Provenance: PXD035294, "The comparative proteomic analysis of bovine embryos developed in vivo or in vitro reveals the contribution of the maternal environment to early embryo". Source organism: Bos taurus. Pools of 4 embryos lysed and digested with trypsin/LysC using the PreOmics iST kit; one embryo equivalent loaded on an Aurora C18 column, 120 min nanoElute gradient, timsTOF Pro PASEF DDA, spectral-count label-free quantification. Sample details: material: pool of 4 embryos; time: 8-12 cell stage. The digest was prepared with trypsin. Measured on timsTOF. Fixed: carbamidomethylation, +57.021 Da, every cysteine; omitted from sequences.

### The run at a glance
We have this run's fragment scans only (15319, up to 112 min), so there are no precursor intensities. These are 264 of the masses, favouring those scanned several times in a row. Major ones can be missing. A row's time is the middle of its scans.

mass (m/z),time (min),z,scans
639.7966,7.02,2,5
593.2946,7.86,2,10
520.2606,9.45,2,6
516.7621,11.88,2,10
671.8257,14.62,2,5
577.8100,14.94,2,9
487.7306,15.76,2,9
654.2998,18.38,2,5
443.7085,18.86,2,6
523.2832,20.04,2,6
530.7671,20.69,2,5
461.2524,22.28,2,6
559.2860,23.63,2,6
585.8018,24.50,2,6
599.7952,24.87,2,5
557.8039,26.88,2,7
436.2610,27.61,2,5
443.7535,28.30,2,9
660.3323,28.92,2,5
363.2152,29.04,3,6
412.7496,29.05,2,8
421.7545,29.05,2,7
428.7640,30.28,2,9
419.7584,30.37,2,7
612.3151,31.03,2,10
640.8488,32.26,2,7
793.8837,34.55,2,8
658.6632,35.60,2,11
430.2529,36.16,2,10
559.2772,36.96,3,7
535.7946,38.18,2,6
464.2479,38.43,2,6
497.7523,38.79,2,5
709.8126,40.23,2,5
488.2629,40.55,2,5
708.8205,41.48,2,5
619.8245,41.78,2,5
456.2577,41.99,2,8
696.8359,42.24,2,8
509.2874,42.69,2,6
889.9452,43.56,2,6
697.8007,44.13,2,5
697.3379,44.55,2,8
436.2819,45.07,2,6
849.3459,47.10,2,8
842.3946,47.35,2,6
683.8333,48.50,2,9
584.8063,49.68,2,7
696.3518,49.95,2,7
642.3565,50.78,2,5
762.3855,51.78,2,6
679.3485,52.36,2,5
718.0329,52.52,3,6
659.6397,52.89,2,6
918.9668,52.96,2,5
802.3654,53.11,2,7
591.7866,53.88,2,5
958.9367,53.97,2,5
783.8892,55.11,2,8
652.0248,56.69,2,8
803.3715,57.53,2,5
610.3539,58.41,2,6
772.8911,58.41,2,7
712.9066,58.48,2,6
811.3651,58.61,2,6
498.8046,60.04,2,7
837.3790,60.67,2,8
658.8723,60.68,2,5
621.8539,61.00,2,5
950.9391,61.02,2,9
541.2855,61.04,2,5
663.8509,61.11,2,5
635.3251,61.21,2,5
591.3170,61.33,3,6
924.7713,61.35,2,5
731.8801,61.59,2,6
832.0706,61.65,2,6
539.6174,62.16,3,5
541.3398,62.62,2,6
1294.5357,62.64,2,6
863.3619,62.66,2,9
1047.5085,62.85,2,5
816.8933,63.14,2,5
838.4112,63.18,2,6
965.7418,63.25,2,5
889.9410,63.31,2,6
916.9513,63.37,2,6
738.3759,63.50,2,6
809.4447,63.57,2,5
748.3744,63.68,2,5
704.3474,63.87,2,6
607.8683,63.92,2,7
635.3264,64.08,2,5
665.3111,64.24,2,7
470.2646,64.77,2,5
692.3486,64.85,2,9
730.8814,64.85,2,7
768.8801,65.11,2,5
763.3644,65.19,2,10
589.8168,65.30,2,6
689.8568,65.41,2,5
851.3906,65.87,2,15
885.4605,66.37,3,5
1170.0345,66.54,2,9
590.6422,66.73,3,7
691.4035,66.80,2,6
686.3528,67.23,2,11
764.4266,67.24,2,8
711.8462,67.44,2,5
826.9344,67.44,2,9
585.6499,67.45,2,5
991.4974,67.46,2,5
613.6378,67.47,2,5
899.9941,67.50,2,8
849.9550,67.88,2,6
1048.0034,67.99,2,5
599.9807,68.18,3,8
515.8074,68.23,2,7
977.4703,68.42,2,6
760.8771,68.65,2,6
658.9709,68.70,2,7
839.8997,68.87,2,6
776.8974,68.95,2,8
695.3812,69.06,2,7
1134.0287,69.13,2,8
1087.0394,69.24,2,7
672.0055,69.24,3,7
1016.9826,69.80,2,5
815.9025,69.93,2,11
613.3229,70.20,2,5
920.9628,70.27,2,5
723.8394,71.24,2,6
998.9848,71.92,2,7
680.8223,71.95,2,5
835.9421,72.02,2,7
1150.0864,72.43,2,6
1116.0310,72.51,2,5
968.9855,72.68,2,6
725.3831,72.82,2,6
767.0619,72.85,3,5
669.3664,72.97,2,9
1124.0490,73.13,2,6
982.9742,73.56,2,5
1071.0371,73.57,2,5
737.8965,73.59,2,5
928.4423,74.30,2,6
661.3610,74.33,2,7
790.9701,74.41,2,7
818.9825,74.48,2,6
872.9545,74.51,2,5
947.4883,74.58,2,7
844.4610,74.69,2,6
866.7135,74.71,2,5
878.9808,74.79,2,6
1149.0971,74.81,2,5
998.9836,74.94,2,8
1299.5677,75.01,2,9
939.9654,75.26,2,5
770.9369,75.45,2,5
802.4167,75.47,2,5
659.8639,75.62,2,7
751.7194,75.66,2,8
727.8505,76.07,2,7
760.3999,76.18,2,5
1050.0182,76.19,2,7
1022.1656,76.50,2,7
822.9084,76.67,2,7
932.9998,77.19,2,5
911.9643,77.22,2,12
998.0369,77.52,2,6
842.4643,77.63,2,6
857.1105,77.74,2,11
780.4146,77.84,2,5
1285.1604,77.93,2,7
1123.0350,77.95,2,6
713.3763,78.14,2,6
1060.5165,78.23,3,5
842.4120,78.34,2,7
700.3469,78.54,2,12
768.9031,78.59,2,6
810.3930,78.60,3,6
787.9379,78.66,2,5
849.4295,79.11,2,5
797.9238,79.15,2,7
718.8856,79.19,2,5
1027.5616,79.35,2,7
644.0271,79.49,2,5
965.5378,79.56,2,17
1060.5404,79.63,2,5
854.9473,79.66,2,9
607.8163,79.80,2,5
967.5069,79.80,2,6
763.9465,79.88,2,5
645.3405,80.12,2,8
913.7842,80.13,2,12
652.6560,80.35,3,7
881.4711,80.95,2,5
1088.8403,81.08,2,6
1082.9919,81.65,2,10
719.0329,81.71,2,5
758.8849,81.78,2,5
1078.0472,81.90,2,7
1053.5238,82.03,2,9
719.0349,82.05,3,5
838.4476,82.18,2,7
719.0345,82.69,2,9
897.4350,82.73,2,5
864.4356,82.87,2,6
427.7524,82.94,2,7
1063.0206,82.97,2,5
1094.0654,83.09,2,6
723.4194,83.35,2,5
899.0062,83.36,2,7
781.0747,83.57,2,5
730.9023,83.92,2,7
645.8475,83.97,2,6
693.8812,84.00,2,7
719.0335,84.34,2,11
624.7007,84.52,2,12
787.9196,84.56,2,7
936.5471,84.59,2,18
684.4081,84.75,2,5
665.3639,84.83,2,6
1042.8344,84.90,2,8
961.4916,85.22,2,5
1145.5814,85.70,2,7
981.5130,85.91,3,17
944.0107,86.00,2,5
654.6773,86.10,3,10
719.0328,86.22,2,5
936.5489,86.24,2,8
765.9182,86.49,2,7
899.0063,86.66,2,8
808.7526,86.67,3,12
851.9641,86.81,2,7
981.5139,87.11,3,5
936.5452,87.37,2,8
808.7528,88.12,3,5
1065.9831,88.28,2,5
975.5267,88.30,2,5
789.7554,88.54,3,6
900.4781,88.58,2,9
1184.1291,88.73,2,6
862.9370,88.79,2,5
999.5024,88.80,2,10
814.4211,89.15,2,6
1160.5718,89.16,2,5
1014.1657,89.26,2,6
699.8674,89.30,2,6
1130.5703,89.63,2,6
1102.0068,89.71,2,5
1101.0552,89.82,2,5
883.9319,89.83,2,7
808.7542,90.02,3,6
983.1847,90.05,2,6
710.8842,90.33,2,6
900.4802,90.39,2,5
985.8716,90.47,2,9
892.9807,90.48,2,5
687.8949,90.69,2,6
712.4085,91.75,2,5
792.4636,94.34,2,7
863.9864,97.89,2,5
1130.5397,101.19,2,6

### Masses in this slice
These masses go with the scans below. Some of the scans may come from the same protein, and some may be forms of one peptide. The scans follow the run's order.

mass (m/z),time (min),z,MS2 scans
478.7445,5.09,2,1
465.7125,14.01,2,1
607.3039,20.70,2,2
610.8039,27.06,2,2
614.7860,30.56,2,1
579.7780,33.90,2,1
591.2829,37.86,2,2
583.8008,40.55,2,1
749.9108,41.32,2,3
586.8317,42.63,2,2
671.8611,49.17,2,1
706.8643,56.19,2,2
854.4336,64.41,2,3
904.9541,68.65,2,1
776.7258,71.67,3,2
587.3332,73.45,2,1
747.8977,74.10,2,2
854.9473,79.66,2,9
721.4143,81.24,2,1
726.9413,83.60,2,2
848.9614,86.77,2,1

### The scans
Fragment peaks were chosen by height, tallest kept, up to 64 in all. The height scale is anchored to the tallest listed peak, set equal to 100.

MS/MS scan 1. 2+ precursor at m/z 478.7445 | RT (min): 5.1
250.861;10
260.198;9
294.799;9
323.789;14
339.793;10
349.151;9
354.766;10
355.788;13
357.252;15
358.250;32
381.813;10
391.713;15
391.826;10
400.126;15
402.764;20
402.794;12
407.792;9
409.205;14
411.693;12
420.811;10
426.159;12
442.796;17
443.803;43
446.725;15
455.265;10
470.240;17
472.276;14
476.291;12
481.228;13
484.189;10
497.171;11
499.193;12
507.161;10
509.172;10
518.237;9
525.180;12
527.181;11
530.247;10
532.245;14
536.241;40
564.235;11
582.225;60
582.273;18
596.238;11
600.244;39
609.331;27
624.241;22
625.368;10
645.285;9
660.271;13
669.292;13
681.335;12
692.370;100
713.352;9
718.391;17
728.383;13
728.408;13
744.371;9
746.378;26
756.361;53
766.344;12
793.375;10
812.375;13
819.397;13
Match: TVM[Oxidation]HDPLK, probability 99%
Peaks accounted for:
250.861;10 [?]
260.198;9 [y2]
294.799;9 [?]
323.789;14 [?]
339.793;10 [?]
349.151;9 [b6^2]
354.766;10 [?]
355.788;13 [?]
357.252;15 [y3]
358.250;32 [?]
381.813;10 [?]
391.713;15 [?]
391.826;10 [?]
400.126;15 [int. M[Oxidation]HD]
402.764;20 [?]
402.794;12 [?]
407.792;9 [?]
409.205;14 [?]
411.693;12 [?]
420.811;10 [?]
426.159;12 [?]
442.796;17 [?]
443.803;43 [?]
446.725;15 [?]
455.265;10 [?]
470.240;17 [prec-NH3^2]
472.276;14 [y4]
476.291;12 [?]
481.228;13 [?]
484.189;10 [?]
497.171;11 [?]
499.193;12 [int. VM[Oxidation]HD]
507.161;10 [?]
509.172;10 [?]
518.237;9 [?]
525.180;12 [?]
527.181;11 [?]
530.247;10 [?]
532.245;14 [?]
536.241;40 [?]
564.235;11 [?]
582.225;60 [b5-H2O]
582.273;18 [?]
596.238;11 [?]
600.244;39 [b5]
609.331;27 [y5]
624.241;22 [?]
625.368;10 [?]
645.285;9 [?]
660.271;13 [?]
669.292;13 [?]
681.335;12 [?]
692.370;100 [y6-CH4SO]
713.352;9 [?]
718.391;17 [?]
728.383;13 [?]
728.408;13 [?]
744.371;9 [?]
746.378;26 [b7-CH4SO]
756.361;53 [y6]
766.344;12 [?]
793.375;10 [?]
812.375;13 [?]
819.397;13 [?]

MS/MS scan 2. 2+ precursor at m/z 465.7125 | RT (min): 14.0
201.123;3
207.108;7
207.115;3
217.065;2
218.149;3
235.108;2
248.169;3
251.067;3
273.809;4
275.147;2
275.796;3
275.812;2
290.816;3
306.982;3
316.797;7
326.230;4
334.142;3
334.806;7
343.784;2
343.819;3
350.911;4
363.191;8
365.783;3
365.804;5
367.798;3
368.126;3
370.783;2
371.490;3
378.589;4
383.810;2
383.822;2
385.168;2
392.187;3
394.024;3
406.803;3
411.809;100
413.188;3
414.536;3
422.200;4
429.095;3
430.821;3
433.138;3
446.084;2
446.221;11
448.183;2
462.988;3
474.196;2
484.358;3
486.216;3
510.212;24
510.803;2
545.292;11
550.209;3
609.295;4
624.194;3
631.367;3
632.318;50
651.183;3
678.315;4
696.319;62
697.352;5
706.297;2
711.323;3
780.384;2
Match: SFSVM[Oxidation]DTK, probability 98%
Peaks accounted for:
201.123;3 [?]
207.108;7 [?]
207.115;3 [a2]
217.065;2 [?]
218.149;3 [?]
235.108;2 [b2]
248.169;3 [?]
251.067;3 [?]
273.809;4 [?]
275.147;2 [?]
275.796;3 [?]
275.812;2 [?]
290.816;3 [?]
306.982;3 [?]
316.797;7 [?]
326.230;4 [?]
334.142;3 [int. SVM[Oxidation]]
334.806;7 [?]
343.784;2 [?]
343.819;3 [?]
350.911;4 [?]
363.191;8 [y3]
365.783;3 [?]
365.804;5 [?]
367.798;3 [?]
368.126;3 [?]
370.783;2 [?]
371.490;3 [?]
378.589;4 [?]
383.810;2 [?]
383.822;2 [?]
385.168;2 [?]
392.187;3 [?]
394.024;3 [?]
406.803;3 [?]
411.809;100 [?]
413.188;3 [y7-H2O^2]
414.536;3 [?]
422.200;4 [y7^2]
429.095;3 [?]
430.821;3 [?]
433.138;3 [?]
446.084;2 [?]
446.221;11 [?]
448.183;2 [?]
462.988;3 [?]
474.196;2 [?]
484.358;3 [?]
486.216;3 [?]
510.212;24 [?]
510.803;2 [?]
545.292;11 [y5-CH4SO]
550.209;3 [?]
609.295;4 [y5]
624.194;3 [?]
631.367;3 [?]
632.318;50 [?]
651.183;3 [?]
678.315;4 [y6-H2O]
696.319;62 [y6]
697.352;5 [?]
706.297;2 [?]
711.323;3 [?]
780.384;2 [?]

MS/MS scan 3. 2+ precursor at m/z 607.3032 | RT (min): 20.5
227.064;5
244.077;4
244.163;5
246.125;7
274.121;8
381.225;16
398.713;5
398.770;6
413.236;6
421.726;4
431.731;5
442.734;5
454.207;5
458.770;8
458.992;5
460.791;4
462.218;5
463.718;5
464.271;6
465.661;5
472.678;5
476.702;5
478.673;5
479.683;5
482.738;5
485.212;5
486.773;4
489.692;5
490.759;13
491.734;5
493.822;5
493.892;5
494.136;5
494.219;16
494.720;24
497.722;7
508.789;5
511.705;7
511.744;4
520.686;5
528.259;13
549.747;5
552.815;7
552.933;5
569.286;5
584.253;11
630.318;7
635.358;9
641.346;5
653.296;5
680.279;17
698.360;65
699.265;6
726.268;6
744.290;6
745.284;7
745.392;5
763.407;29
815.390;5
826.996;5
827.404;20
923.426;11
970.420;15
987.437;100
Match: LLCEGLM[Oxidation]HPK, probability 99%
Peaks accounted for:
227.064;5 [?]
244.077;4 [?]
244.163;5 [y2]
246.125;7 [int. LC-CO]
274.121;8 [int. LC]
381.225;16 [y3]
398.713;5 [?]
398.770;6 [?]
413.236;6 [?]
421.726;4 [?]
431.731;5 [?]
442.734;5 [?]
454.207;5 [?]
458.770;8 [?]
458.992;5 [?]
460.791;4 [?]
462.218;5 [?]
463.718;5 [?]
464.271;6 [?]
465.661;5 [?]
472.678;5 [?]
476.702;5 [?]
478.673;5 [?]
479.683;5 [?]
482.738;5 [?]
485.212;5 [y8-H2O^2]
486.773;4 [?]
489.692;5 [?]
490.759;13 [?]
491.734;5 [?]
493.822;5 [?]
493.892;5 [?]
494.136;5 [?]
494.219;16 [y8^2]
494.720;24 [?]
497.722;7 [?]
508.789;5 [?]
511.705;7 [?]
511.744;4 [?]
520.686;5 [?]
528.259;13 [y4]
549.747;5 [?]
552.815;7 [?]
552.933;5 [?]
569.286;5 [?]
584.253;11 [?]
630.318;7 [?]
635.358;9 [?]
641.346;5 [y5]
653.296;5 [?]
680.279;17 [?]
698.360;65 [y6]
699.265;6 [?]
726.268;6 [?]
744.290;6 [?]
745.284;7 [?]
745.392;5 [?]
763.407;29 [y7-CH4SO]
815.390;5 [b7-H2O]
826.996;5 [?]
827.404;20 [y7]
923.426;11 [?]
970.420;15 [y8-NH3]
987.437;100 [y8]

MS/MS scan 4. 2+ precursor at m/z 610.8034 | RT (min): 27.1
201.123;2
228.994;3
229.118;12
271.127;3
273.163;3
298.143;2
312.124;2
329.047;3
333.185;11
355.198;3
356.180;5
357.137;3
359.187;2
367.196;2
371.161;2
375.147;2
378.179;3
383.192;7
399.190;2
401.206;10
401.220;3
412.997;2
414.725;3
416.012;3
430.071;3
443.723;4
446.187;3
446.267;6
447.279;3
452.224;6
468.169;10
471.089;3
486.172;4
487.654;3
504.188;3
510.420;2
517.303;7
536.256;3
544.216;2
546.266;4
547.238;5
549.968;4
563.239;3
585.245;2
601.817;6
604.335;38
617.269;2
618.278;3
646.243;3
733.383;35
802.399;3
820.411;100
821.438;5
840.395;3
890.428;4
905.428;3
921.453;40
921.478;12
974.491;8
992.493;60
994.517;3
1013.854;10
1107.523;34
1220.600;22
Match: IDATSESALASR, probability 99%
Peaks accounted for:
201.123;2 [a2]
228.994;3 [?]
229.118;12 [b2]
271.127;3 [?]
273.163;3 [?]
298.143;2 [?]
312.124;2 [?]
329.047;3 [?]
333.185;11 [y3]
355.198;3 [?]
356.180;5 [?]
357.137;3 [?]
359.187;2 [?]
367.196;2 [y7^2]
371.161;2 [?]
375.147;2 [int. DATS]
378.179;3 [?]
383.192;7 [b4-H2O]
399.190;2 [?]
401.206;10 [b4]
401.220;3 [?]
412.997;2 [?]
414.725;3 [?]
416.012;3 [?]
430.071;3 [?]
443.723;4 [?]
446.187;3 [?]
446.267;6 [y4]
447.279;3 [?]
452.224;6 [y9-H2O^2]
468.169;10 [?]
471.089;3 [?]
486.172;4 [?]
487.654;3 [?]
504.188;3 [?]
510.420;2 [?]
517.303;7 [y5]
536.256;3 [?]
544.216;2 [?]
546.266;4 [?]
547.238;5 [?]
549.968;4 [?]
563.239;3 [?]
585.245;2 [?]
601.817;6 [?]
604.335;38 [y6]
617.269;2 [b6]
618.278;3 [?]
646.243;3 [?]
733.383;35 [y7]
802.399;3 [y8-H2O]
820.411;100 [y8]
821.438;5 [?]
840.395;3 [?]
890.428;4 [?]
905.428;3 [?]
921.453;40 [y9]
921.478;12 [?]
974.491;8 [y10-H2O]
992.493;60 [y10]
994.517;3 [?]
1013.854;10 [?]
1107.523;34 [y11]
1220.600;22 [prec]

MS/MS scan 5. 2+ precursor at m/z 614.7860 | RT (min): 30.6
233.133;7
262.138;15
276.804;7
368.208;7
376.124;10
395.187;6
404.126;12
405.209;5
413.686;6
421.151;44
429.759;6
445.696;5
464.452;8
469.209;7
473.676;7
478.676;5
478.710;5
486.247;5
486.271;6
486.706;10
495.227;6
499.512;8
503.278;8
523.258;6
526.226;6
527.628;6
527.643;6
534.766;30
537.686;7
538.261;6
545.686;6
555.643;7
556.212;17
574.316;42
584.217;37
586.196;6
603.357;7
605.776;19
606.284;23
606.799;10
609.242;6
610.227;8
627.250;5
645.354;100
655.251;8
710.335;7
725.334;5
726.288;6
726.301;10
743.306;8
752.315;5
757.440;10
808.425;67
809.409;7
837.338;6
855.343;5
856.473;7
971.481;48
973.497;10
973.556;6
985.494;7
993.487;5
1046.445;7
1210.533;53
Match: CPYYAAQLDK, probability 99%
Peaks accounted for:
233.133;7 [?]
262.138;15 [y2]
276.804;7 [?]
368.208;7 [?]
376.124;10 [?]
395.187;6 [?]
404.126;12 [?]
405.209;5 [?]
413.686;6 [?]
421.151;44 [b3]
429.759;6 [?]
445.696;5 [?]
464.452;8 [?]
469.209;7 [int. YYAA]
473.676;7 [?]
478.676;5 [?]
478.710;5 [?]
486.247;5 [y8^2]
486.271;6 [?]
486.706;10 [?]
495.227;6 [?]
499.512;8 [?]
503.278;8 [y4]
523.258;6 [?]
526.226;6 [?]
527.628;6 [?]
527.643;6 [?]
534.766;30 [y9^2]
537.686;7 [?]
538.261;6 [?]
545.686;6 [?]
555.643;7 [?]
556.212;17 [?]
574.316;42 [y5]
584.217;37 [b4]
586.196;6 [?]
603.357;7 [?]
605.776;19 [prec-H2O^2]
606.284;23 [?]
606.799;10 [?]
609.242;6 [?]
610.227;8 [?]
627.250;5 [?]
645.354;100 [y6]
655.251;8 [b5]
710.335;7 [?]
725.334;5 [?]
726.288;6 [b6]
726.301;10 [?]
743.306;8 [?]
752.315;5 [?]
757.440;10 [?]
808.425;67 [y7]
809.409;7 [?]
837.338;6 [?]
855.343;5 [?]
856.473;7 [?]
971.481;48 [y8]
973.497;10 [?]
973.556;6 [?]
985.494;7 [?]
993.487;5 [?]
1046.445;7 [?]
1210.533;53 [?]

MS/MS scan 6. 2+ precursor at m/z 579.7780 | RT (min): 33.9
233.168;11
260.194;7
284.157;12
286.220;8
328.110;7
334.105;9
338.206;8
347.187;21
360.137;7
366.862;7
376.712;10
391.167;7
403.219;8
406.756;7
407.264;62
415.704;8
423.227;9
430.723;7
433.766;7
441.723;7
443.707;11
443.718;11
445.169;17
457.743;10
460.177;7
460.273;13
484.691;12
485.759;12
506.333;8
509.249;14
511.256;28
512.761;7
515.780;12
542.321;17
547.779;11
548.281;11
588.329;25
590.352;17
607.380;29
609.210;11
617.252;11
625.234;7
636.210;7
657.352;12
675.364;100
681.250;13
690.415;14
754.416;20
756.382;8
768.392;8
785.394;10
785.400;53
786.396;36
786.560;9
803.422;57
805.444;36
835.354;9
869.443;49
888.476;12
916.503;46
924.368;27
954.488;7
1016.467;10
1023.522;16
Match: AAM[Oxidation]DM[Oxidation]TVFLK, probability 99%
Peaks accounted for:
233.168;11 [?]
260.194;7 [y2]
284.157;12 [?]
286.220;8 [?]
328.110;7 [?]
334.105;9 [?]
338.206;8 [?]
347.187;21 [?]
360.137;7 [?]
366.862;7 [?]
376.712;10 [?]
391.167;7 [?]
403.219;8 [?]
406.756;7 [?]
407.264;62 [y3]
415.704;8 [?]
423.227;9 [?]
430.723;7 [?]
433.766;7 [?]
441.723;7 [?]
443.707;11 [?]
443.718;11 [?]
445.169;17 [?]
457.743;10 [?]
460.177;7 [?]
460.273;13 [?]
484.691;12 [?]
485.759;12 [?]
506.333;8 [y4]
509.249;14 [?]
511.256;28 [?]
512.761;7 [?]
515.780;12 [?]
542.321;17 [?]
547.779;11 [prec-CH4SO^2]
548.281;11 [prec-CH4SO^2 iso1]
588.329;25 [?]
590.352;17 [y5-NH3]
607.380;29 [y5]
609.210;11 [?]
617.252;11 [?]
625.234;7 [?]
636.210;7 [?]
657.352;12 [?]
675.364;100 [?]
681.250;13 [?]
690.415;14 [y6-CH4SO]
754.416;20 [y6]
756.382;8 [?]
768.392;8 [?]
785.394;10 [?]
785.400;53 [?]
786.396;36 [?]
786.560;9 [?]
803.422;57 [?]
805.444;36 [y7-CH4SO]
835.354;9 [?]
869.443;49 [y7]
888.476;12 [?]
916.503;46 [?]
924.368;27 [?]
954.488;7 [?]
1016.467;10 [y8]
1023.522;16 [y9-CH4SO]

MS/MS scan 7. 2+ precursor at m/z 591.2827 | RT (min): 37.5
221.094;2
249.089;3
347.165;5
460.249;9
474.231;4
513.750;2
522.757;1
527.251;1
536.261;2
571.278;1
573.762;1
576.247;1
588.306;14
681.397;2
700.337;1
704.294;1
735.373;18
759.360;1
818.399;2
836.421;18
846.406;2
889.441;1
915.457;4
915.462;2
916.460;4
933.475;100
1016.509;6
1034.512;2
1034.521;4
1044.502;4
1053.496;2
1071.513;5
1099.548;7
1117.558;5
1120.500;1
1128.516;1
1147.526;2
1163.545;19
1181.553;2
Match: M[Oxidation]TPTFQLGDR, probability 99%
Peaks accounted for:
221.094;2 [a2]
249.089;3 [b2]
347.165;5 [y3]
460.249;9 [y4]
474.231;4 [int. PTFQ]
513.750;2 [?]
522.757;1 [?]
527.251;1 [?]
536.261;2 [?]
571.278;1 [y5-NH3]
573.762;1 [?]
576.247;1 [b5-H2O]
588.306;14 [y5]
681.397;2 [?]
700.337;1 [?]
704.294;1 [?]
735.373;18 [y6]
759.360;1 [?]
818.399;2 [?]
836.421;18 [y7]
846.406;2 [?]
889.441;1 [?]
915.457;4 [?]
915.462;2 [y8-H2O]
916.460;4 [?]
933.475;100 [y8]
1016.509;6 [y9-H2O]
1034.512;2 [?]
1034.521;4 [y9]
1044.502;4 [?]
1053.496;2 [?]
1071.513;5 [?]
1099.548;7 [?]
1117.558;5 [?]
1120.500;1 [?]
1128.516;1 [?]
1147.526;2 [?]
1163.545;19 [?]
1181.553;2 [prec]

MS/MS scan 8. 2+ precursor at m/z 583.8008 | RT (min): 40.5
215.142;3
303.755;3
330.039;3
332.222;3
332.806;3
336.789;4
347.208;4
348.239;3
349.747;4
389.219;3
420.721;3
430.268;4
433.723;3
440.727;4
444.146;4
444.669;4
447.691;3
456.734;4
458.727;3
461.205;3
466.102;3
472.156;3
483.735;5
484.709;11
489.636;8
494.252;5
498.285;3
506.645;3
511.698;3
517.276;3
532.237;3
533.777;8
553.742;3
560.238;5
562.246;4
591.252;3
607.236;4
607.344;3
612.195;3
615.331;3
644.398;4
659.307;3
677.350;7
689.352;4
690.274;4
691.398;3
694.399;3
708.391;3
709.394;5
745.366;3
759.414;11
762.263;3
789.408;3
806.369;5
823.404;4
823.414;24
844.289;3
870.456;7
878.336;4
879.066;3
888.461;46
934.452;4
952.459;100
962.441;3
Match: TIEDTLM[Oxidation]TVK, probability 90%
Peaks accounted for:
215.142;3 [?]
303.755;3 [?]
330.039;3 [?]
332.222;3 [?]
332.806;3 [?]
336.789;4 [?]
347.208;4 [?]
348.239;3 [?]
349.747;4 [?]
389.219;3 [?]
420.721;3 [?]
430.268;4 [?]
433.723;3 [?]
440.727;4 [?]
444.146;4 [?]
444.669;4 [?]
447.691;3 [?]
456.734;4 [?]
458.727;3 [?]
461.205;3 [?]
466.102;3 [?]
472.156;3 [?]
483.735;5 [?]
484.709;11 [?]
489.636;8 [?]
494.252;5 [?]
498.285;3 [?]
506.645;3 [?]
511.698;3 [?]
517.276;3 [?]
532.237;3 [?]
533.777;8 [?]
553.742;3 [?]
560.238;5 [?]
562.246;4 [?]
591.252;3 [?]
607.236;4 [?]
607.344;3 [y5]
612.195;3 [?]
615.331;3 [?]
644.398;4 [?]
659.307;3 [?]
677.350;7 [?]
689.352;4 [?]
690.274;4 [?]
691.398;3 [?]
694.399;3 [?]
708.391;3 [y6]
709.394;5 [?]
745.366;3 [?]
759.414;11 [y7-CH4SO]
762.263;3 [?]
789.408;3 [?]
806.369;5 [?]
823.404;4 [?]
823.414;24 [y7]
844.289;3 [?]
870.456;7 [?]
878.336;4 [?]
879.066;3 [?]
888.461;46 [y8-CH4SO]
934.452;4 [y8-H2O]
952.459;100 [y8]
962.441;3 [?]

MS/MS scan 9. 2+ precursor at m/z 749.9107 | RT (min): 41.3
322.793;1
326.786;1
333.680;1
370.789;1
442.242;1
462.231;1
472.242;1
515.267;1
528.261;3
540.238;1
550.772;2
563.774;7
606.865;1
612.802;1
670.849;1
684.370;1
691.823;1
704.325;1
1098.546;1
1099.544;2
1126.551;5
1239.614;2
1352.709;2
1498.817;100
Match: RVADLEQENALLK, probability 99%
Peaks accounted for:
322.793;1 [?]
326.786;1 [?]
333.680;1 [b6-H2O^2]
370.789;1 [?]
442.242;1 [b4]
462.231;1 [b8-H2O^2]
472.242;1 [?]
515.267;1 [?]
528.261;3 [b9^2]
540.238;1 [?]
550.772;2 [?]
563.774;7 [b10^2]
606.865;1 [?]
612.802;1 [?]
670.849;1 [?]
684.370;1 [b6]
691.823;1 [?]
704.325;1 [?]
1098.546;1 [?]
1099.544;2 [?]
1126.551;5 [b10]
1239.614;2 [b11]
1352.709;2 [b12]
1498.817;100 [prec]

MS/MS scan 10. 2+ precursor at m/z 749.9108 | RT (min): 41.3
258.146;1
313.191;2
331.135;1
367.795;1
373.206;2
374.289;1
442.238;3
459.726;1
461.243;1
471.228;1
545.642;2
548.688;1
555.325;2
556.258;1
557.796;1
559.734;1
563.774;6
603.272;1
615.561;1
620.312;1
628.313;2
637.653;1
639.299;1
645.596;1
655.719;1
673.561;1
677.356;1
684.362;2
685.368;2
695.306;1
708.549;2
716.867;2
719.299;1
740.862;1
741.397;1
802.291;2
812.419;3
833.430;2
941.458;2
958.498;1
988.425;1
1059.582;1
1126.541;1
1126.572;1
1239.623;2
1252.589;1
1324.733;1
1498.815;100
Same precursor as scan 9 and at about the same time. The peaks in common include that scan's b4, b6, b10, b10^2 and b11.
Match: RVADLEQENALLK, probability 90%
Peaks accounted for:
258.146;1 [?]
313.191;2 [?]
331.135;1 [?]
367.795;1 [?]
373.206;2 [?]
374.289;1 [?]
442.238;3 [b4]
459.726;1 [?]
461.243;1 [?]
471.228;1 [?]
545.642;2 [?]
548.688;1 [?]
555.325;2 [b5]
556.258;1 [?]
557.796;1 [?]
559.734;1 [?]
563.774;6 [b10^2]
603.272;1 [?]
615.561;1 [?]
620.312;1 [b11^2]
628.313;2 [?]
637.653;1 [?]
639.299;1 [?]
645.596;1 [?]
655.719;1 [?]
673.561;1 [?]
677.356;1 [?]
684.362;2 [b6]
685.368;2 [?]
695.306;1 [?]
708.549;2 [?]
716.867;2 [?]
719.299;1 [?]
740.862;1 [?]
741.397;1 [prec-NH3^2]
802.291;2 [?]
812.419;3 [b7]
833.430;2 [?]
941.458;2 [b8]
958.498;1 [?]
988.425;1 [?]
1059.582;1 [?]
1126.541;1 [b10]
1126.572;1 [?]
1239.623;2 [b11]
1252.589;1 [?]
1324.733;1 [?]
1498.815;100 [prec]

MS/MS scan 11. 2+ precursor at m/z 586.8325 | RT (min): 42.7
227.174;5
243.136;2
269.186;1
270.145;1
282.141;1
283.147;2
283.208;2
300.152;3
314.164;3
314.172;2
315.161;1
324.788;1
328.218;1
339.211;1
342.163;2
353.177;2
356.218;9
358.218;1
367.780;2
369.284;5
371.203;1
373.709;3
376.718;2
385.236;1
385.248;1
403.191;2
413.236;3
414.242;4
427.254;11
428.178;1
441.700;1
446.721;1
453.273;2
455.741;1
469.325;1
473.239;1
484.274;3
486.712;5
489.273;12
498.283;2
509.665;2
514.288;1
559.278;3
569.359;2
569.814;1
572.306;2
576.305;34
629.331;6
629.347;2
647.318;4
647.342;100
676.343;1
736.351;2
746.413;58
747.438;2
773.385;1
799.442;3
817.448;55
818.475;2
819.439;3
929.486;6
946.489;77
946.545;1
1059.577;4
Match: LLEAVASSNLR, probability 99%
Peaks accounted for:
227.174;5 [b2]
243.136;2 [?]
269.186;1 [?]
270.145;1 [?]
282.141;1 [int. EAV-H2O]
283.147;2 [?]
283.208;2 [?]
300.152;3 [int. EAV]
314.164;3 [?]
314.172;2 [?]
315.161;1 [?]
324.788;1 [?]
328.218;1 [a3]
339.211;1 [?]
342.163;2 [?]
353.177;2 [?]
356.218;9 [b3]
358.218;1 [?]
367.780;2 [?]
369.284;5 [?]
371.203;1 [?]
373.709;3 [y7^2]
376.718;2 [?]
385.236;1 [?]
385.248;1 [?]
403.191;2 [?]
413.236;3 [int. LEAV]
414.242;4 [?]
427.254;11 [b4]
428.178;1 [?]
441.700;1 [?]
446.721;1 [?]
453.273;2 [?]
455.741;1 [?]
469.325;1 [?]
473.239;1 [?]
484.274;3 [?]
486.712;5 [?]
489.273;12 [y4]
498.283;2 [?]
509.665;2 [?]
514.288;1 [?]
559.278;3 [y5-NH3]
569.359;2 [?]
569.814;1 [?]
572.306;2 [?]
576.305;34 [y5]
629.331;6 [y6-H2O]
629.347;2 [?]
647.318;4 [?]
647.342;100 [y6]
676.343;1 [?]
736.351;2 [?]
746.413;58 [y7]
747.438;2 [?]
773.385;1 [?]
799.442;3 [y8-H2O]
817.448;55 [y8]
818.475;2 [?]
819.439;3 [?]
929.486;6 [?]
946.489;77 [y9]
946.545;1 [?]
1059.577;4 [y10]

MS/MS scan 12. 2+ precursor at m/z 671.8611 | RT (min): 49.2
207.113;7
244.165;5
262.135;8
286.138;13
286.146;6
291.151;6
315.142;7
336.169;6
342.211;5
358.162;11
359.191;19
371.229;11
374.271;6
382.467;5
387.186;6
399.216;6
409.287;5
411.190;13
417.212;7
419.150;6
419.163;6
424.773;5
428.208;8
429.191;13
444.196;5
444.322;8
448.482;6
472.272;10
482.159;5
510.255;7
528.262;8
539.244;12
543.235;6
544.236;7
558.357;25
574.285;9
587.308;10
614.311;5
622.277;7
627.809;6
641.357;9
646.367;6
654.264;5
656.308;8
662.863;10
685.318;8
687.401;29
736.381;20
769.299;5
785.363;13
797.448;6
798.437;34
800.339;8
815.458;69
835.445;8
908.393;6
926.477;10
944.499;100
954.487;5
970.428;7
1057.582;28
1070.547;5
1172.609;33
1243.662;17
Compared with scan 10, this peptide measures about 156.10 Da lighter. Shifted by that mass: that scan's b4 to 286.138 (b3 here), b6 to 528.262 (b5 here), b8 to 785.363 (b7 here).
Match: VADLEQENALLK, probability 99%
Peaks accounted for:
207.113;7 [?]
244.165;5 [?]
262.135;8 [?]
286.138;13 [b3]
286.146;6 [?]
291.151;6 [?]
315.142;7 [?]
336.169;6 [?]
342.211;5 [?]
358.162;11 [?]
359.191;19 [?]
371.229;11 [?]
374.271;6 [?]
382.467;5 [?]
387.186;6 [?]
399.216;6 [?]
409.287;5 [?]
411.190;13 [?]
417.212;7 [?]
419.150;6 [?]
419.163;6 [?]
424.773;5 [?]
428.208;8 [int. ENAL]
429.191;13 [?]
444.196;5 [?]
444.322;8 [?]
448.482;6 [?]
472.272;10 [?]
482.159;5 [?]
510.255;7 [b5-H2O]
528.262;8 [b5]
539.244;12 [?]
543.235;6 [?]
544.236;7 [?]
558.357;25 [y5]
574.285;9 [?]
587.308;10 [?]
614.311;5 [?]
622.277;7 [?]
627.809;6 [?]
641.357;9 [?]
646.367;6 [?]
654.264;5 [?]
656.308;8 [?]
662.863;10 [?]
685.318;8 [?]
687.401;29 [y6]
736.381;20 [?]
769.299;5 [?]
785.363;13 [b7]
797.448;6 [y7-H2O]
798.437;34 [y7-NH3]
800.339;8 [?]
815.458;69 [y7]
835.445;8 [?]
908.393;6 [?]
926.477;10 [?]
944.499;100 [y8]
954.487;5 [?]
970.428;7 [?]
1057.582;28 [y9]
1070.547;5 [?]
1172.609;33 [y10]
1243.662;17 [?]

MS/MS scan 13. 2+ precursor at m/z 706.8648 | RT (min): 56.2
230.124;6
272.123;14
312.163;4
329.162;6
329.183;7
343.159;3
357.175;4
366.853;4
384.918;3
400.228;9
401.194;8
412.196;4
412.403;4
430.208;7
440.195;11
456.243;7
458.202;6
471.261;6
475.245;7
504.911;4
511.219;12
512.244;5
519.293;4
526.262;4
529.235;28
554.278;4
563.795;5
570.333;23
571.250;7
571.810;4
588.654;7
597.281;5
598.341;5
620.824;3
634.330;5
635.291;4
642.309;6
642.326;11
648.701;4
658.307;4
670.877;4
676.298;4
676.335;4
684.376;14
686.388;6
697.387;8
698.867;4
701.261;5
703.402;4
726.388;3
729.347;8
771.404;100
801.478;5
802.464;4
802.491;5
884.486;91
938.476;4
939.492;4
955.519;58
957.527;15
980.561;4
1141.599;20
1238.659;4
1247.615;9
Match: EAAWALSNVAAGPR, probability 99%
Peaks accounted for:
230.124;6 [?]
272.123;14 [b3]
312.163;4 [y3-NH3]
329.162;6 [?]
329.183;7 [?]
343.159;3 [?]
357.175;4 [?]
366.853;4 [?]
384.918;3 [?]
400.228;9 [y4]
401.194;8 [?]
412.196;4 [?]
412.403;4 [?]
430.208;7 [a4]
440.195;11 [b4-H2O]
456.243;7 [?]
458.202;6 [b4]
471.261;6 [y5]
475.245;7 [?]
504.911;4 [?]
511.219;12 [b5-H2O]
512.244;5 [?]
519.293;4 [?]
526.262;4 [?]
529.235;28 [b5]
554.278;4 [?]
563.795;5 [?]
570.333;23 [y6]
571.250;7 [?]
571.810;4 [?]
588.654;7 [?]
597.281;5 [?]
598.341;5 [?]
620.824;3 [?]
634.330;5 [?]
635.291;4 [?]
642.309;6 [?]
642.326;11 [b6]
648.701;4 [?]
658.307;4 [?]
670.877;4 [?]
676.298;4 [?]
676.335;4 [?]
684.376;14 [y7]
686.388;6 [?]
697.387;8 [?]
698.867;4 [?]
701.261;5 [?]
703.402;4 [?]
726.388;3 [?]
729.347;8 [b7]
771.404;100 [y8]
801.478;5 [?]
802.464;4 [?]
802.491;5 [?]
884.486;91 [y9]
938.476;4 [?]
939.492;4 [?]
955.519;58 [y10]
957.527;15 [?]
980.561;4 [?]
1141.599;20 [y11]
1238.659;4 [?]
1247.615;9 [?]

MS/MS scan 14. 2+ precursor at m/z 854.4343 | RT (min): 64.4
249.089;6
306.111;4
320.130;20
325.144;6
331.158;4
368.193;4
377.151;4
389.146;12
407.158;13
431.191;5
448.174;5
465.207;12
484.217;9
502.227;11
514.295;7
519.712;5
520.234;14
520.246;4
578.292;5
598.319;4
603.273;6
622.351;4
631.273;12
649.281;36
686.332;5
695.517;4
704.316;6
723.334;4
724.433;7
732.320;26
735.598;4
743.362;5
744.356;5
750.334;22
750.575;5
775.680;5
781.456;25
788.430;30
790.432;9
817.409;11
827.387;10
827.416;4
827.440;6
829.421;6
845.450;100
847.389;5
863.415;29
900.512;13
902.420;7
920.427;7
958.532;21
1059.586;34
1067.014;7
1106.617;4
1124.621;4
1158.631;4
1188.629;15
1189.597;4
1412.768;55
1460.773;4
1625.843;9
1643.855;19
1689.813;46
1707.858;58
Match: TM[Oxidation]ASLETIGPLINGM[Oxidation]K, probability 99%
Peaks accounted for:
249.089;6 [b2]
306.111;4 [int. M[Oxidation]AS]
320.130;20 [b3]
325.144;6 [?]
331.158;4 [?]
368.193;4 [?]
377.151;4 [?]
389.146;12 [b4-H2O]
407.158;13 [b4]
431.191;5 [?]
448.174;5 [?]
465.207;12 [y4]
484.217;9 [?]
502.227;11 [b5-H2O]
514.295;7 [y5-CH4SO]
519.712;5 [?]
520.234;14 [?]
520.246;4 [b5]
578.292;5 [y5]
598.319;4 [?]
603.273;6 [?]
622.351;4 [?]
631.273;12 [b6-H2O]
649.281;36 [b6]
686.332;5 [b7-CH4SO]
695.517;4 [?]
704.316;6 [?]
723.334;4 [?]
724.433;7 [y7-CH4SO]
732.320;26 [b7-H2O]
735.598;4 [?]
743.362;5 [?]
744.356;5 [?]
750.334;22 [b7]
750.575;5 [?]
775.680;5 [?]
781.456;25 [y8-CH4SO]
788.430;30 [y7]
790.432;9 [?]
817.409;11 [?]
827.387;10 [?]
827.416;4 [?]
827.440;6 [?]
829.421;6 [?]
845.450;100 [y8]
847.389;5 [?]
863.415;29 [b8]
900.512;13 [?]
902.420;7 [b9-H2O]
920.427;7 [b9]
958.532;21 [y9]
1059.586;34 [y10]
1067.014;7 [?]
1106.617;4 [?]
1124.621;4 [y11-CH4SO]
1158.631;4 [?]
1188.629;15 [y11]
1189.597;4 [?]
1412.768;55 [?]
1460.773;4 [?]
1625.843;9 [?]
1643.855;19 [?]
1689.813;46 [?]
1707.858;58 [prec]

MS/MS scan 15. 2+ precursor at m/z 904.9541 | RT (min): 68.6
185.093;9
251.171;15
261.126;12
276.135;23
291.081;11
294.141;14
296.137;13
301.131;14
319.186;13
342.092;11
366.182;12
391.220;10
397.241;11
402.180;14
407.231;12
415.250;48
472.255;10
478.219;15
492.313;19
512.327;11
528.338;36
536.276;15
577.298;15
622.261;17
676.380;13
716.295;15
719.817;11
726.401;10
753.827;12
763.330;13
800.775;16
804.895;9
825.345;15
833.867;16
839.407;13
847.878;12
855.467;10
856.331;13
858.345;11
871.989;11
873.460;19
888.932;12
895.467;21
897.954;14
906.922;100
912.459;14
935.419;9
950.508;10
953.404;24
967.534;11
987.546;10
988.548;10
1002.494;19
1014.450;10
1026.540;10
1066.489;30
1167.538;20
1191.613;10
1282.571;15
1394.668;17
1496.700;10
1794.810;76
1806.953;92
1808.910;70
Match: ISLTLNTLQCEEIM[Oxidation]K, probability 99%
Peaks accounted for:
185.093;9 [?]
251.171;15 [?]
261.126;12 [?]
276.135;23 [y2-H2O]
291.081;11 [?]
294.141;14 [?]
296.137;13 [?]
301.131;14 [?]
319.186;13 [?]
342.092;11 [?]
366.182;12 [?]
391.220;10 [?]
397.241;11 [b4-H2O]
402.180;14 [int. LQC]
407.231;12 [y3]
415.250;48 [b4]
472.255;10 [?]
478.219;15 [?]
492.313;19 [?]
512.327;11 [?]
528.338;36 [b5]
536.276;15 [y4]
577.298;15 [?]
622.261;17 [?]
676.380;13 [?]
716.295;15 [?]
719.817;11 [?]
726.401;10 [b7-NH3]
753.827;12 [?]
763.330;13 [?]
800.775;16 [?]
804.895;9 [y13^2]
825.345;15 [y6]
833.867;16 [?]
839.407;13 [y14-H2O^2]
847.878;12 [?]
855.467;10 [?]
856.331;13 [?]
858.345;11 [?]
871.989;11 [?]
873.460;19 [?]
888.932;12 [?]
895.467;21 [?]
897.954;14 [?]
906.922;100 [?]
912.459;14 [?]
935.419;9 [?]
950.508;10 [?]
953.404;24 [y7]
967.534;11 [b9-NH3]
987.546;10 [?]
988.548;10 [?]
1002.494;19 [y8-CH4SO]
1014.450;10 [?]
1026.540;10 [?]
1066.489;30 [y8]
1167.538;20 [y9]
1191.613;10 [?]
1282.571;15 [?]
1394.668;17 [y11]
1496.700;10 [?]
1794.810;76 [?]
1806.953;92 [?]
1808.910;70 [prec]

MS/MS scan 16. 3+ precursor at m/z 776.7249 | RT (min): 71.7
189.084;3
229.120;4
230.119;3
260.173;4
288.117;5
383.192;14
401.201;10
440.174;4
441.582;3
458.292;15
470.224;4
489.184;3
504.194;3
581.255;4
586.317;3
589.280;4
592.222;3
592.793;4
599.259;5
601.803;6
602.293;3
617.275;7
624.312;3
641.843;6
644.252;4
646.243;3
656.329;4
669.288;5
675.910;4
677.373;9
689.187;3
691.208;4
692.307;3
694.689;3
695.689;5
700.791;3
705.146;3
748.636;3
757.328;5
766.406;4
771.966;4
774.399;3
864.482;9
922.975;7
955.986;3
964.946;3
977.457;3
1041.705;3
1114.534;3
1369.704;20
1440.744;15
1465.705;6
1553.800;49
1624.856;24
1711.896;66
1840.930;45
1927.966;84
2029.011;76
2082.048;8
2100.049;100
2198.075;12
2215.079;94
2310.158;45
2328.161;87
Compared with scan 4, this peptide measures about 1107.56 Da heavier. Recurring here: that scan's b2, b4 and b6. Moved by the same mass: scan 4's y3 to 1440.744 (y13 here), y5 to 1624.856 (y15 here), y6 to 1711.896 (y16 here), y7 to 1840.930 (y17 here), y8 to 1927.966 (y18 here).
Match: IDATSESALASRFDVSGYPTIK, probability 99%
Peaks accounted for:
189.084;3 [int. TS]
229.120;4 [b2]
230.119;3 [?]
260.173;4 [?]
288.117;5 [int. DAT]
383.192;14 [b4-H2O]
401.201;10 [b4]
440.174;4 [?]
441.582;3 [?]
458.292;15 [y4]
470.224;4 [b5-H2O]
489.184;3 [?]
504.194;3 [?]
581.255;4 [?]
586.317;3 [?]
589.280;4 [a6]
592.222;3 [?]
592.793;4 [b12-H2O^2]
599.259;5 [b6-H2O]
601.803;6 [b12^2]
602.293;3 [?]
617.275;7 [b6]
624.312;3 [?]
641.843;6 [y11^2]
644.252;4 [?]
646.243;3 [?]
656.329;4 [?]
669.288;5 [?]
675.910;4 [?]
677.373;9 [?]
689.187;3 [?]
691.208;4 [?]
692.307;3 [?]
694.689;3 [?]
695.689;5 [?]
700.791;3 [?]
705.146;3 [?]
748.636;3 [?]
757.328;5 [b8-H2O]
766.406;4 [?]
771.966;4 [?]
774.399;3 [?]
864.482;9 [y8]
922.975;7 [?]
955.986;3 [?]
964.946;3 [?]
977.457;3 [?]
1041.705;3 [?]
1114.534;3 [?]
1369.704;20 [y12]
1440.744;15 [y13]
1465.705;6 [?]
1553.800;49 [?]
1624.856;24 [y15]
1711.896;66 [y16]
1840.930;45 [y17]
1927.966;84 [y18]
2029.011;76 [y19]
2082.048;8 [y20-H2O]
2100.049;100 [y20]
2198.075;12 [?]
2215.079;94 [y21]
2310.158;45 [?]
2328.161;87 [prec]

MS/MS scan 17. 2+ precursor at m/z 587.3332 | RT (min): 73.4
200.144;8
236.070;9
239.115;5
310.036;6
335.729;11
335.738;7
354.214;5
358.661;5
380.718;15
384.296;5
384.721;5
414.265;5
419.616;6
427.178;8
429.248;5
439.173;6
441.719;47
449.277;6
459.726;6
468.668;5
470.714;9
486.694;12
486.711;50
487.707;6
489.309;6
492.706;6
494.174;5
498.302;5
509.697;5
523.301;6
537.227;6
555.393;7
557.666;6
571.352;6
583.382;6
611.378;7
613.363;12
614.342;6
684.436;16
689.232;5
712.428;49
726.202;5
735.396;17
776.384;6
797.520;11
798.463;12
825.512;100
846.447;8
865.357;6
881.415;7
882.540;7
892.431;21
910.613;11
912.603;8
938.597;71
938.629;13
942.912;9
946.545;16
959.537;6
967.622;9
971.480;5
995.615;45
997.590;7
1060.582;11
Match: ITLRVELLGC, probability 99%
Peaks accounted for:
200.144;8 [?]
236.070;9 [y2]
239.115;5 [?]
310.036;6 [?]
335.729;11 [?]
335.738;7 [?]
354.214;5 [?]
358.661;5 [?]
380.718;15 [?]
384.296;5 [?]
384.721;5 [?]
414.265;5 [?]
419.616;6 [?]
427.178;8 [?]
429.248;5 [?]
439.173;6 [?]
441.719;47 [?]
449.277;6 [?]
459.726;6 [?]
468.668;5 [?]
470.714;9 [?]
486.694;12 [?]
486.711;50 [?]
487.707;6 [?]
489.309;6 [b9-H2O^2]
492.706;6 [?]
494.174;5 [?]
498.302;5 [int. LRVE]
509.697;5 [?]
523.301;6 [?]
537.227;6 [?]
555.393;7 [a5]
557.666;6 [?]
571.352;6 [?]
583.382;6 [b5]
611.378;7 [?]
613.363;12 [?]
614.342;6 [?]
684.436;16 [a6]
689.232;5 [?]
712.428;49 [b6]
726.202;5 [?]
735.396;17 [?]
776.384;6 [?]
797.520;11 [a7]
798.463;12 [?]
825.512;100 [b7]
846.447;8 [y7]
865.357;6 [?]
881.415;7 [?]
882.540;7 [?]
892.431;21 [?]
910.613;11 [?]
912.603;8 [?]
938.597;71 [b8]
938.629;13 [?]
942.912;9 [?]
946.545;16 [?]
959.537;6 [y8]
967.622;9 [a9]
971.480;5 [?]
995.615;45 [b9]
997.590;7 [?]
1060.582;11 [y9]

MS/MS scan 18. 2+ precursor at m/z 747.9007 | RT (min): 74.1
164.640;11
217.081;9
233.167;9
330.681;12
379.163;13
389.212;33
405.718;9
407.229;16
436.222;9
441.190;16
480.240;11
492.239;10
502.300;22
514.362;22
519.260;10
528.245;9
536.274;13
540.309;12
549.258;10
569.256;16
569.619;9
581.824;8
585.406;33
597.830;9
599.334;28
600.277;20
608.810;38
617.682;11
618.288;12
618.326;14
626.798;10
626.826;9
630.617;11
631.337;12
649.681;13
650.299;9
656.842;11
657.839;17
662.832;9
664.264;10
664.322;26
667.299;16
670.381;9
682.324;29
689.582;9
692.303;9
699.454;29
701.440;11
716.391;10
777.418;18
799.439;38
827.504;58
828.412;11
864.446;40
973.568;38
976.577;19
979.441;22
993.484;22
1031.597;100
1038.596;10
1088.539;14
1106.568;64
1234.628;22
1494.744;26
Match: FLQLESLQELM[Oxidation]K, probability 90%
Peaks accounted for:
164.640;11 [?]
217.081;9 [?]
233.167;9 [a2]
330.681;12 [?]
379.163;13 [?]
389.212;33 [b3]
405.718;9 [?]
407.229;16 [y3]
436.222;9 [?]
441.190;16 [?]
480.240;11 [?]
492.239;10 [?]
502.300;22 [b4]
514.362;22 [?]
519.260;10 [?]
528.245;9 [?]
536.274;13 [y4]
540.309;12 [?]
549.258;10 [?]
569.256;16 [?]
569.619;9 [?]
581.824;8 [?]
585.406;33 [?]
597.830;9 [?]
599.334;28 [?]
600.277;20 [?]
608.810;38 [y10-H2O^2]
617.682;11 [?]
618.288;12 [?]
618.326;14 [?]
626.798;10 [?]
626.826;9 [?]
630.617;11 [?]
631.337;12 [b5]
649.681;13 [?]
650.299;9 [?]
656.842;11 [?]
657.839;17 [?]
662.832;9 [?]
664.264;10 [?]
664.322;26 [y5]
667.299;16 [?]
670.381;9 [?]
682.324;29 [?]
689.582;9 [?]
692.303;9 [?]
699.454;29 [?]
701.440;11 [?]
716.391;10 [?]
777.418;18 [y6]
799.439;38 [?]
827.504;58 [?]
828.412;11 [?]
864.446;40 [y7]
973.568;38 [?]
976.577;19 [?]
979.441;22 [?]
993.484;22 [y8]
1031.597;100 [?]
1038.596;10 [?]
1088.539;14 [b9]
1106.568;64 [y9]
1234.628;22 [y10]
1494.744;26 [?]

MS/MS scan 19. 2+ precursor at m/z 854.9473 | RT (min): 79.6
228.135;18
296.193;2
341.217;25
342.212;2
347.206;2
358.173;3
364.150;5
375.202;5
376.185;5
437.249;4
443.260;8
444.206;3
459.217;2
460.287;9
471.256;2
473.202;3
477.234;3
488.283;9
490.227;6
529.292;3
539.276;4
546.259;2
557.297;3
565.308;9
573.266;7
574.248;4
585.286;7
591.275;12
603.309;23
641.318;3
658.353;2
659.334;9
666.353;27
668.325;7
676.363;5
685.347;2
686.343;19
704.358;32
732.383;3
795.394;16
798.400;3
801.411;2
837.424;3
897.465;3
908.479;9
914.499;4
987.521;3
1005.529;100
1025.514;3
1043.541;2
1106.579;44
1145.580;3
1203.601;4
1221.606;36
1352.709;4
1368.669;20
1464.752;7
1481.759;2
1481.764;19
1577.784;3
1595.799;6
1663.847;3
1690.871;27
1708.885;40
Match: INLFDTPLETQYVR, probability 99%
Peaks accounted for:
228.135;18 [b2]
296.193;2 [?]
341.217;25 [b3]
342.212;2 [?]
347.206;2 [?]
358.173;3 [?]
364.150;5 [int. FDT]
375.202;5 [int. NLF]
376.185;5 [int. LFD]
437.249;4 [y3]
443.260;8 [?]
444.206;3 [?]
459.217;2 [?]
460.287;9 [a4]
471.256;2 [b4-NH3]
473.202;3 [?]
477.234;3 [int. LFDT]
488.283;9 [b4]
490.227;6 [int. NLFD]
529.292;3 [?]
539.276;4 [?]
546.259;2 [?]
557.297;3 [?]
565.308;9 [y4]
573.266;7 [?]
574.248;4 [?]
585.286;7 [?]
591.275;12 [?]
603.309;23 [b5]
641.318;3 [?]
658.353;2 [?]
659.334;9 [?]
666.353;27 [y5]
668.325;7 [?]
676.363;5 [a6]
685.347;2 [?]
686.343;19 [b6-H2O]
704.358;32 [b6]
732.383;3 [y12-H2O^2]
795.394;16 [y6]
798.400;3 [y13^2]
801.411;2 [b7]
837.424;3 [?]
897.465;3 [b8-NH3]
908.479;9 [y7]
914.499;4 [b8]
987.521;3 [y8-H2O]
1005.529;100 [y8]
1025.514;3 [b9-H2O]
1043.541;2 [b9]
1106.579;44 [y9]
1145.580;3 [?]
1203.601;4 [y10-H2O]
1221.606;36 [y10]
1352.709;4 [?]
1368.669;20 [y11]
1464.752;7 [?]
1481.759;2 [?]
1481.764;19 [y12]
1577.784;3 [y13-H2O]
1595.799;6 [y13]
1663.847;3 [?]
1690.871;27 [?]
1708.885;40 [prec]

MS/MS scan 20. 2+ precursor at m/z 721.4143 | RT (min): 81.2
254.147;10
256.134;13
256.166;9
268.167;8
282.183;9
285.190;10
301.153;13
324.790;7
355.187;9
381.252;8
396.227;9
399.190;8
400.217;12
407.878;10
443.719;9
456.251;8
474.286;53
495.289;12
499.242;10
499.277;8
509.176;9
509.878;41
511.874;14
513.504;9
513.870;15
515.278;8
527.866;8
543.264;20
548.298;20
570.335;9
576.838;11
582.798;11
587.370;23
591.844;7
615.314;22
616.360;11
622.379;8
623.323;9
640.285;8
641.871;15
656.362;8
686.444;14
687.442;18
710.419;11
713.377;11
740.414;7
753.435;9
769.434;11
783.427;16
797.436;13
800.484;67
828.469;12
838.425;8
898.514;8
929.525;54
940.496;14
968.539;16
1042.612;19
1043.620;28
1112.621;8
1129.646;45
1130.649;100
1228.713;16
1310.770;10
Match: AAAVSLENVLLDVK, probability 99%
Peaks accounted for:
254.147;10 [?]
256.134;13 [?]
256.166;9 [?]
268.167;8 [?]
282.183;9 [?]
285.190;10 [?]
301.153;13 [?]
324.790;7 [?]
355.187;9 [?]
381.252;8 [?]
396.227;9 [?]
399.190;8 [?]
400.217;12 [b5]
407.878;10 [?]
443.719;9 [?]
456.251;8 [?]
474.286;53 [y4]
495.289;12 [b6-H2O]
499.242;10 [?]
499.277;8 [?]
509.176;9 [?]
509.878;41 [?]
511.874;14 [?]
513.504;9 [?]
513.870;15 [?]
515.278;8 [?]
527.866;8 [?]
543.264;20 [?]
548.298;20 [?]
570.335;9 [?]
576.838;11 [?]
582.798;11 [?]
587.370;23 [y5]
591.844;7 [?]
615.314;22 [?]
616.360;11 [?]
622.379;8 [?]
623.323;9 [?]
640.285;8 [?]
641.871;15 [y12-NH3^2]
656.362;8 [?]
686.444;14 [y6]
687.442;18 [?]
710.419;11 [?]
713.377;11 [?]
740.414;7 [?]
753.435;9 [?]
769.434;11 [?]
783.427;16 [?]
797.436;13 [?]
800.484;67 [y7]
828.469;12 [?]
838.425;8 [b9-NH3]
898.514;8 [?]
929.525;54 [y8]
940.496;14 [?]
968.539;16 [b10]
1042.612;19 [y9]
1043.620;28 [?]
1112.621;8 [y10-NH3]
1129.646;45 [y10]
1130.649;100 [?]
1228.713;16 [y11]
1310.770;10 [?]

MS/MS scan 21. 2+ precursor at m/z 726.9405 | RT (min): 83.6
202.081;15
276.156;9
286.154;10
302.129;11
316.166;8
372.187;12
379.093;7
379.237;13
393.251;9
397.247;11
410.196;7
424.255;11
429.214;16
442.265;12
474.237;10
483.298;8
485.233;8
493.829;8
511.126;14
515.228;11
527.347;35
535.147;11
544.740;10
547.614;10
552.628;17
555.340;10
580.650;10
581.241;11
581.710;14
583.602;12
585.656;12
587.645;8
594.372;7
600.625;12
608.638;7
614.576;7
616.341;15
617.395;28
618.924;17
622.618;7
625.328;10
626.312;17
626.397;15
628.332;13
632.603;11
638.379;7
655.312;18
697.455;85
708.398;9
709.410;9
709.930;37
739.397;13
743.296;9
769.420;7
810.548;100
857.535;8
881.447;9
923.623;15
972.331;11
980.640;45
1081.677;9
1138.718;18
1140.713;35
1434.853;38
Match: SNIGTGLLGLPLAVK, probability 99%
Peaks accounted for:
202.081;15 [b2]
276.156;9 [?]
286.154;10 [?]
302.129;11 [?]
316.166;8 [?]
372.187;12 [b4]
379.093;7 [?]
379.237;13 [?]
393.251;9 [?]
397.247;11 [?]
410.196;7 [?]
424.255;11 [?]
429.214;16 [?]
442.265;12 [?]
474.237;10 [?]
483.298;8 [?]
485.233;8 [?]
493.829;8 [?]
511.126;14 [?]
515.228;11 [?]
527.347;35 [y5]
535.147;11 [?]
544.740;10 [?]
547.614;10 [?]
552.628;17 [?]
555.340;10 [?]
580.650;10 [?]
581.241;11 [?]
581.710;14 [?]
583.602;12 [?]
585.656;12 [?]
587.645;8 [?]
594.372;7 [?]
600.625;12 [?]
608.638;7 [?]
614.576;7 [?]
616.341;15 [?]
617.395;28 [y13-H2O^2]
618.924;17 [?]
622.618;7 [?]
625.328;10 [b7-H2O]
626.312;17 [b7-NH3]
626.397;15 [y13^2]
628.332;13 [?]
632.603;11 [?]
638.379;7 [?]
655.312;18 [?]
697.455;85 [y7]
708.398;9 [?]
709.410;9 [?]
709.930;37 [?]
739.397;13 [b8-NH3]
743.296;9 [?]
769.420;7 [?]
810.548;100 [y8]
857.535;8 [?]
881.447;9 [?]
923.623;15 [y9]
972.331;11 [?]
980.640;45 [y10]
1081.677;9 [y11]
1138.718;18 [y12]
1140.713;35 [?]
1434.853;38 [?]

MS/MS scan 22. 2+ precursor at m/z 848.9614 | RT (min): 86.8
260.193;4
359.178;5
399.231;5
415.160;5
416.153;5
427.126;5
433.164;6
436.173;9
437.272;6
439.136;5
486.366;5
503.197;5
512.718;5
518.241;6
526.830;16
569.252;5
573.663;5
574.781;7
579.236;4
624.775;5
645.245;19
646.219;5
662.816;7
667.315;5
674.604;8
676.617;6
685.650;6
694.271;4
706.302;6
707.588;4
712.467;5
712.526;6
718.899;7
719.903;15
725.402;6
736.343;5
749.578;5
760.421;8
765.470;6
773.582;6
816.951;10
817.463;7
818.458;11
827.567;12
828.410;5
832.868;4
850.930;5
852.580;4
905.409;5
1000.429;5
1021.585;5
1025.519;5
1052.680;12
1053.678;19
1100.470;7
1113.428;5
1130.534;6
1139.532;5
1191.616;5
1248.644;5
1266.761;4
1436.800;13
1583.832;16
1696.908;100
Match: IM[Oxidation]DGPDPENIILILK, probability 90%
Peaks accounted for:
260.193;4 [y2]
359.178;5 [?]
399.231;5 [?]
415.160;5 [b4-H2O]
416.153;5 [?]
427.126;5 [?]
433.164;6 [b4]
436.173;9 [?]
437.272;6 [?]
439.136;5 [?]
486.366;5 [y4]
503.197;5 [?]
512.718;5 [?]
518.241;6 [?]
526.830;16 [y9^2]
569.252;5 [?]
573.663;5 [?]
574.781;7 [?]
579.236;4 [?]
624.775;5 [?]
645.245;19 [b6]
646.219;5 [?]
662.816;7 [?]
667.315;5 [?]
674.604;8 [?]
676.617;6 [?]
685.650;6 [?]
694.271;4 [?]
706.302;6 [?]
707.588;4 [?]
712.467;5 [?]
712.526;6 [y6]
718.899;7 [y13^2]
719.903;15 [?]
725.402;6 [?]
736.343;5 [?]
749.578;5 [?]
760.421;8 [?]
765.470;6 [?]
773.582;6 [?]
816.951;10 [?]
817.463;7 [?]
818.458;11 [?]
827.567;12 [?]
828.410;5 [?]
832.868;4 [?]
850.930;5 [?]
852.580;4 [?]
905.409;5 [?]
1000.429;5 [?]
1021.585;5 [?]
1025.519;5 [?]
1052.680;12 [y9]
1053.678;19 [?]
1100.470;7 [?]
1113.428;5 [?]
1130.534;6 [?]
1139.532;5 [?]
1191.616;5 [?]
1248.644;5 [?]
1266.761;4 [?]
1436.800;13 [y13]
1583.832;16 [y14]
1696.908;100 [prec]

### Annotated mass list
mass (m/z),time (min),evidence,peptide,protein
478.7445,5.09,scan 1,TVM[Oxidation]HDPLK,TMEM87A
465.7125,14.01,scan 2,SFSVM[Oxidation]DTK,NACHT domain-containing protein (A0A3Q1MRD1)
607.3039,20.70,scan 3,LLCEGLM[Oxidation]HPK,NLRP14
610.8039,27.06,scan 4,IDATSESALASR,PDIA4
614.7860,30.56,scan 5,CPYYAAQLDK,HMOX2
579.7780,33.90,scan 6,AAM[Oxidation]DM[Oxidation]TVFLK,MYO5B
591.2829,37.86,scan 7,M[Oxidation]TPTFQLGDR,ZP3
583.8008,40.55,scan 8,TIEDTLM[Oxidation]TVK,ARFIP1
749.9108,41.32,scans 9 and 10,RVADLEQENALLK,MYO5B
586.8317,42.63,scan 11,LLEAVASSNLR,NLRP14
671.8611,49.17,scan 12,VADLEQENALLK,MYO5B
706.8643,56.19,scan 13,EAAWALSNVAAGPR,KPNA7
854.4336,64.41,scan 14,TM[Oxidation]ASLETIGPLINGM[Oxidation]K,DNAJC13
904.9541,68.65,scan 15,ISLTLNTLQCEEIM[Oxidation]K,NLRP14
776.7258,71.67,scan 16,IDATSESALASRFDVSGYPTIK,PDIA4
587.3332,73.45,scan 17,ITLRVELLGC,MFGE8
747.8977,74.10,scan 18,FLQLESLQELM[Oxidation]K,GBF1
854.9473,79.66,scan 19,INLFDTPLETQYVR,MFGE8
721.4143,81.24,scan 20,AAAVSLENVLLDVK,FMNL2
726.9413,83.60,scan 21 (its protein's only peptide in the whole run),SNIGTGLLGLPLAVK,SLC36A1 (rests on one peptide)
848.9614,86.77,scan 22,IM[Oxidation]DGPDPENIILILK,DNAJC13

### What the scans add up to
- Scans 3, 11 and 15: 3 peptides of NLR family pyrin domain containing 14 (NLRP14, A0A3Q1LRH3). These scans cover residues 808-817, 1022-1036 and 1065-1075 of its 1096 residues.
- Scans 4 and 16: 2 peptides of Protein disulfide-isomerase A4 (PDIA4, Q29RV1). These scans cover residues 119-140 of its 643 residues.
- Scans 6, 9, 10 and 12: 3 peptides of Unconventional myosin-Vb (MYO5B, A0A3Q1MKF2). These scans cover residues 1012-1024 and 1136-1145 of its 1846 residues.
- Scans 14 and 22: 2 peptides of DnaJ heat shock protein family (Hsp40) member C13 (DNAJC13, A0AAA9SZH0). These scans cover residues 1419-1433 and 2144-2159 of its 2302 residues.
- Scans 17 and 19: 2 peptides of Lactadherin (MFGE8, Q95114). These scans cover residues 233-246 and 418-427 of its 427 residues.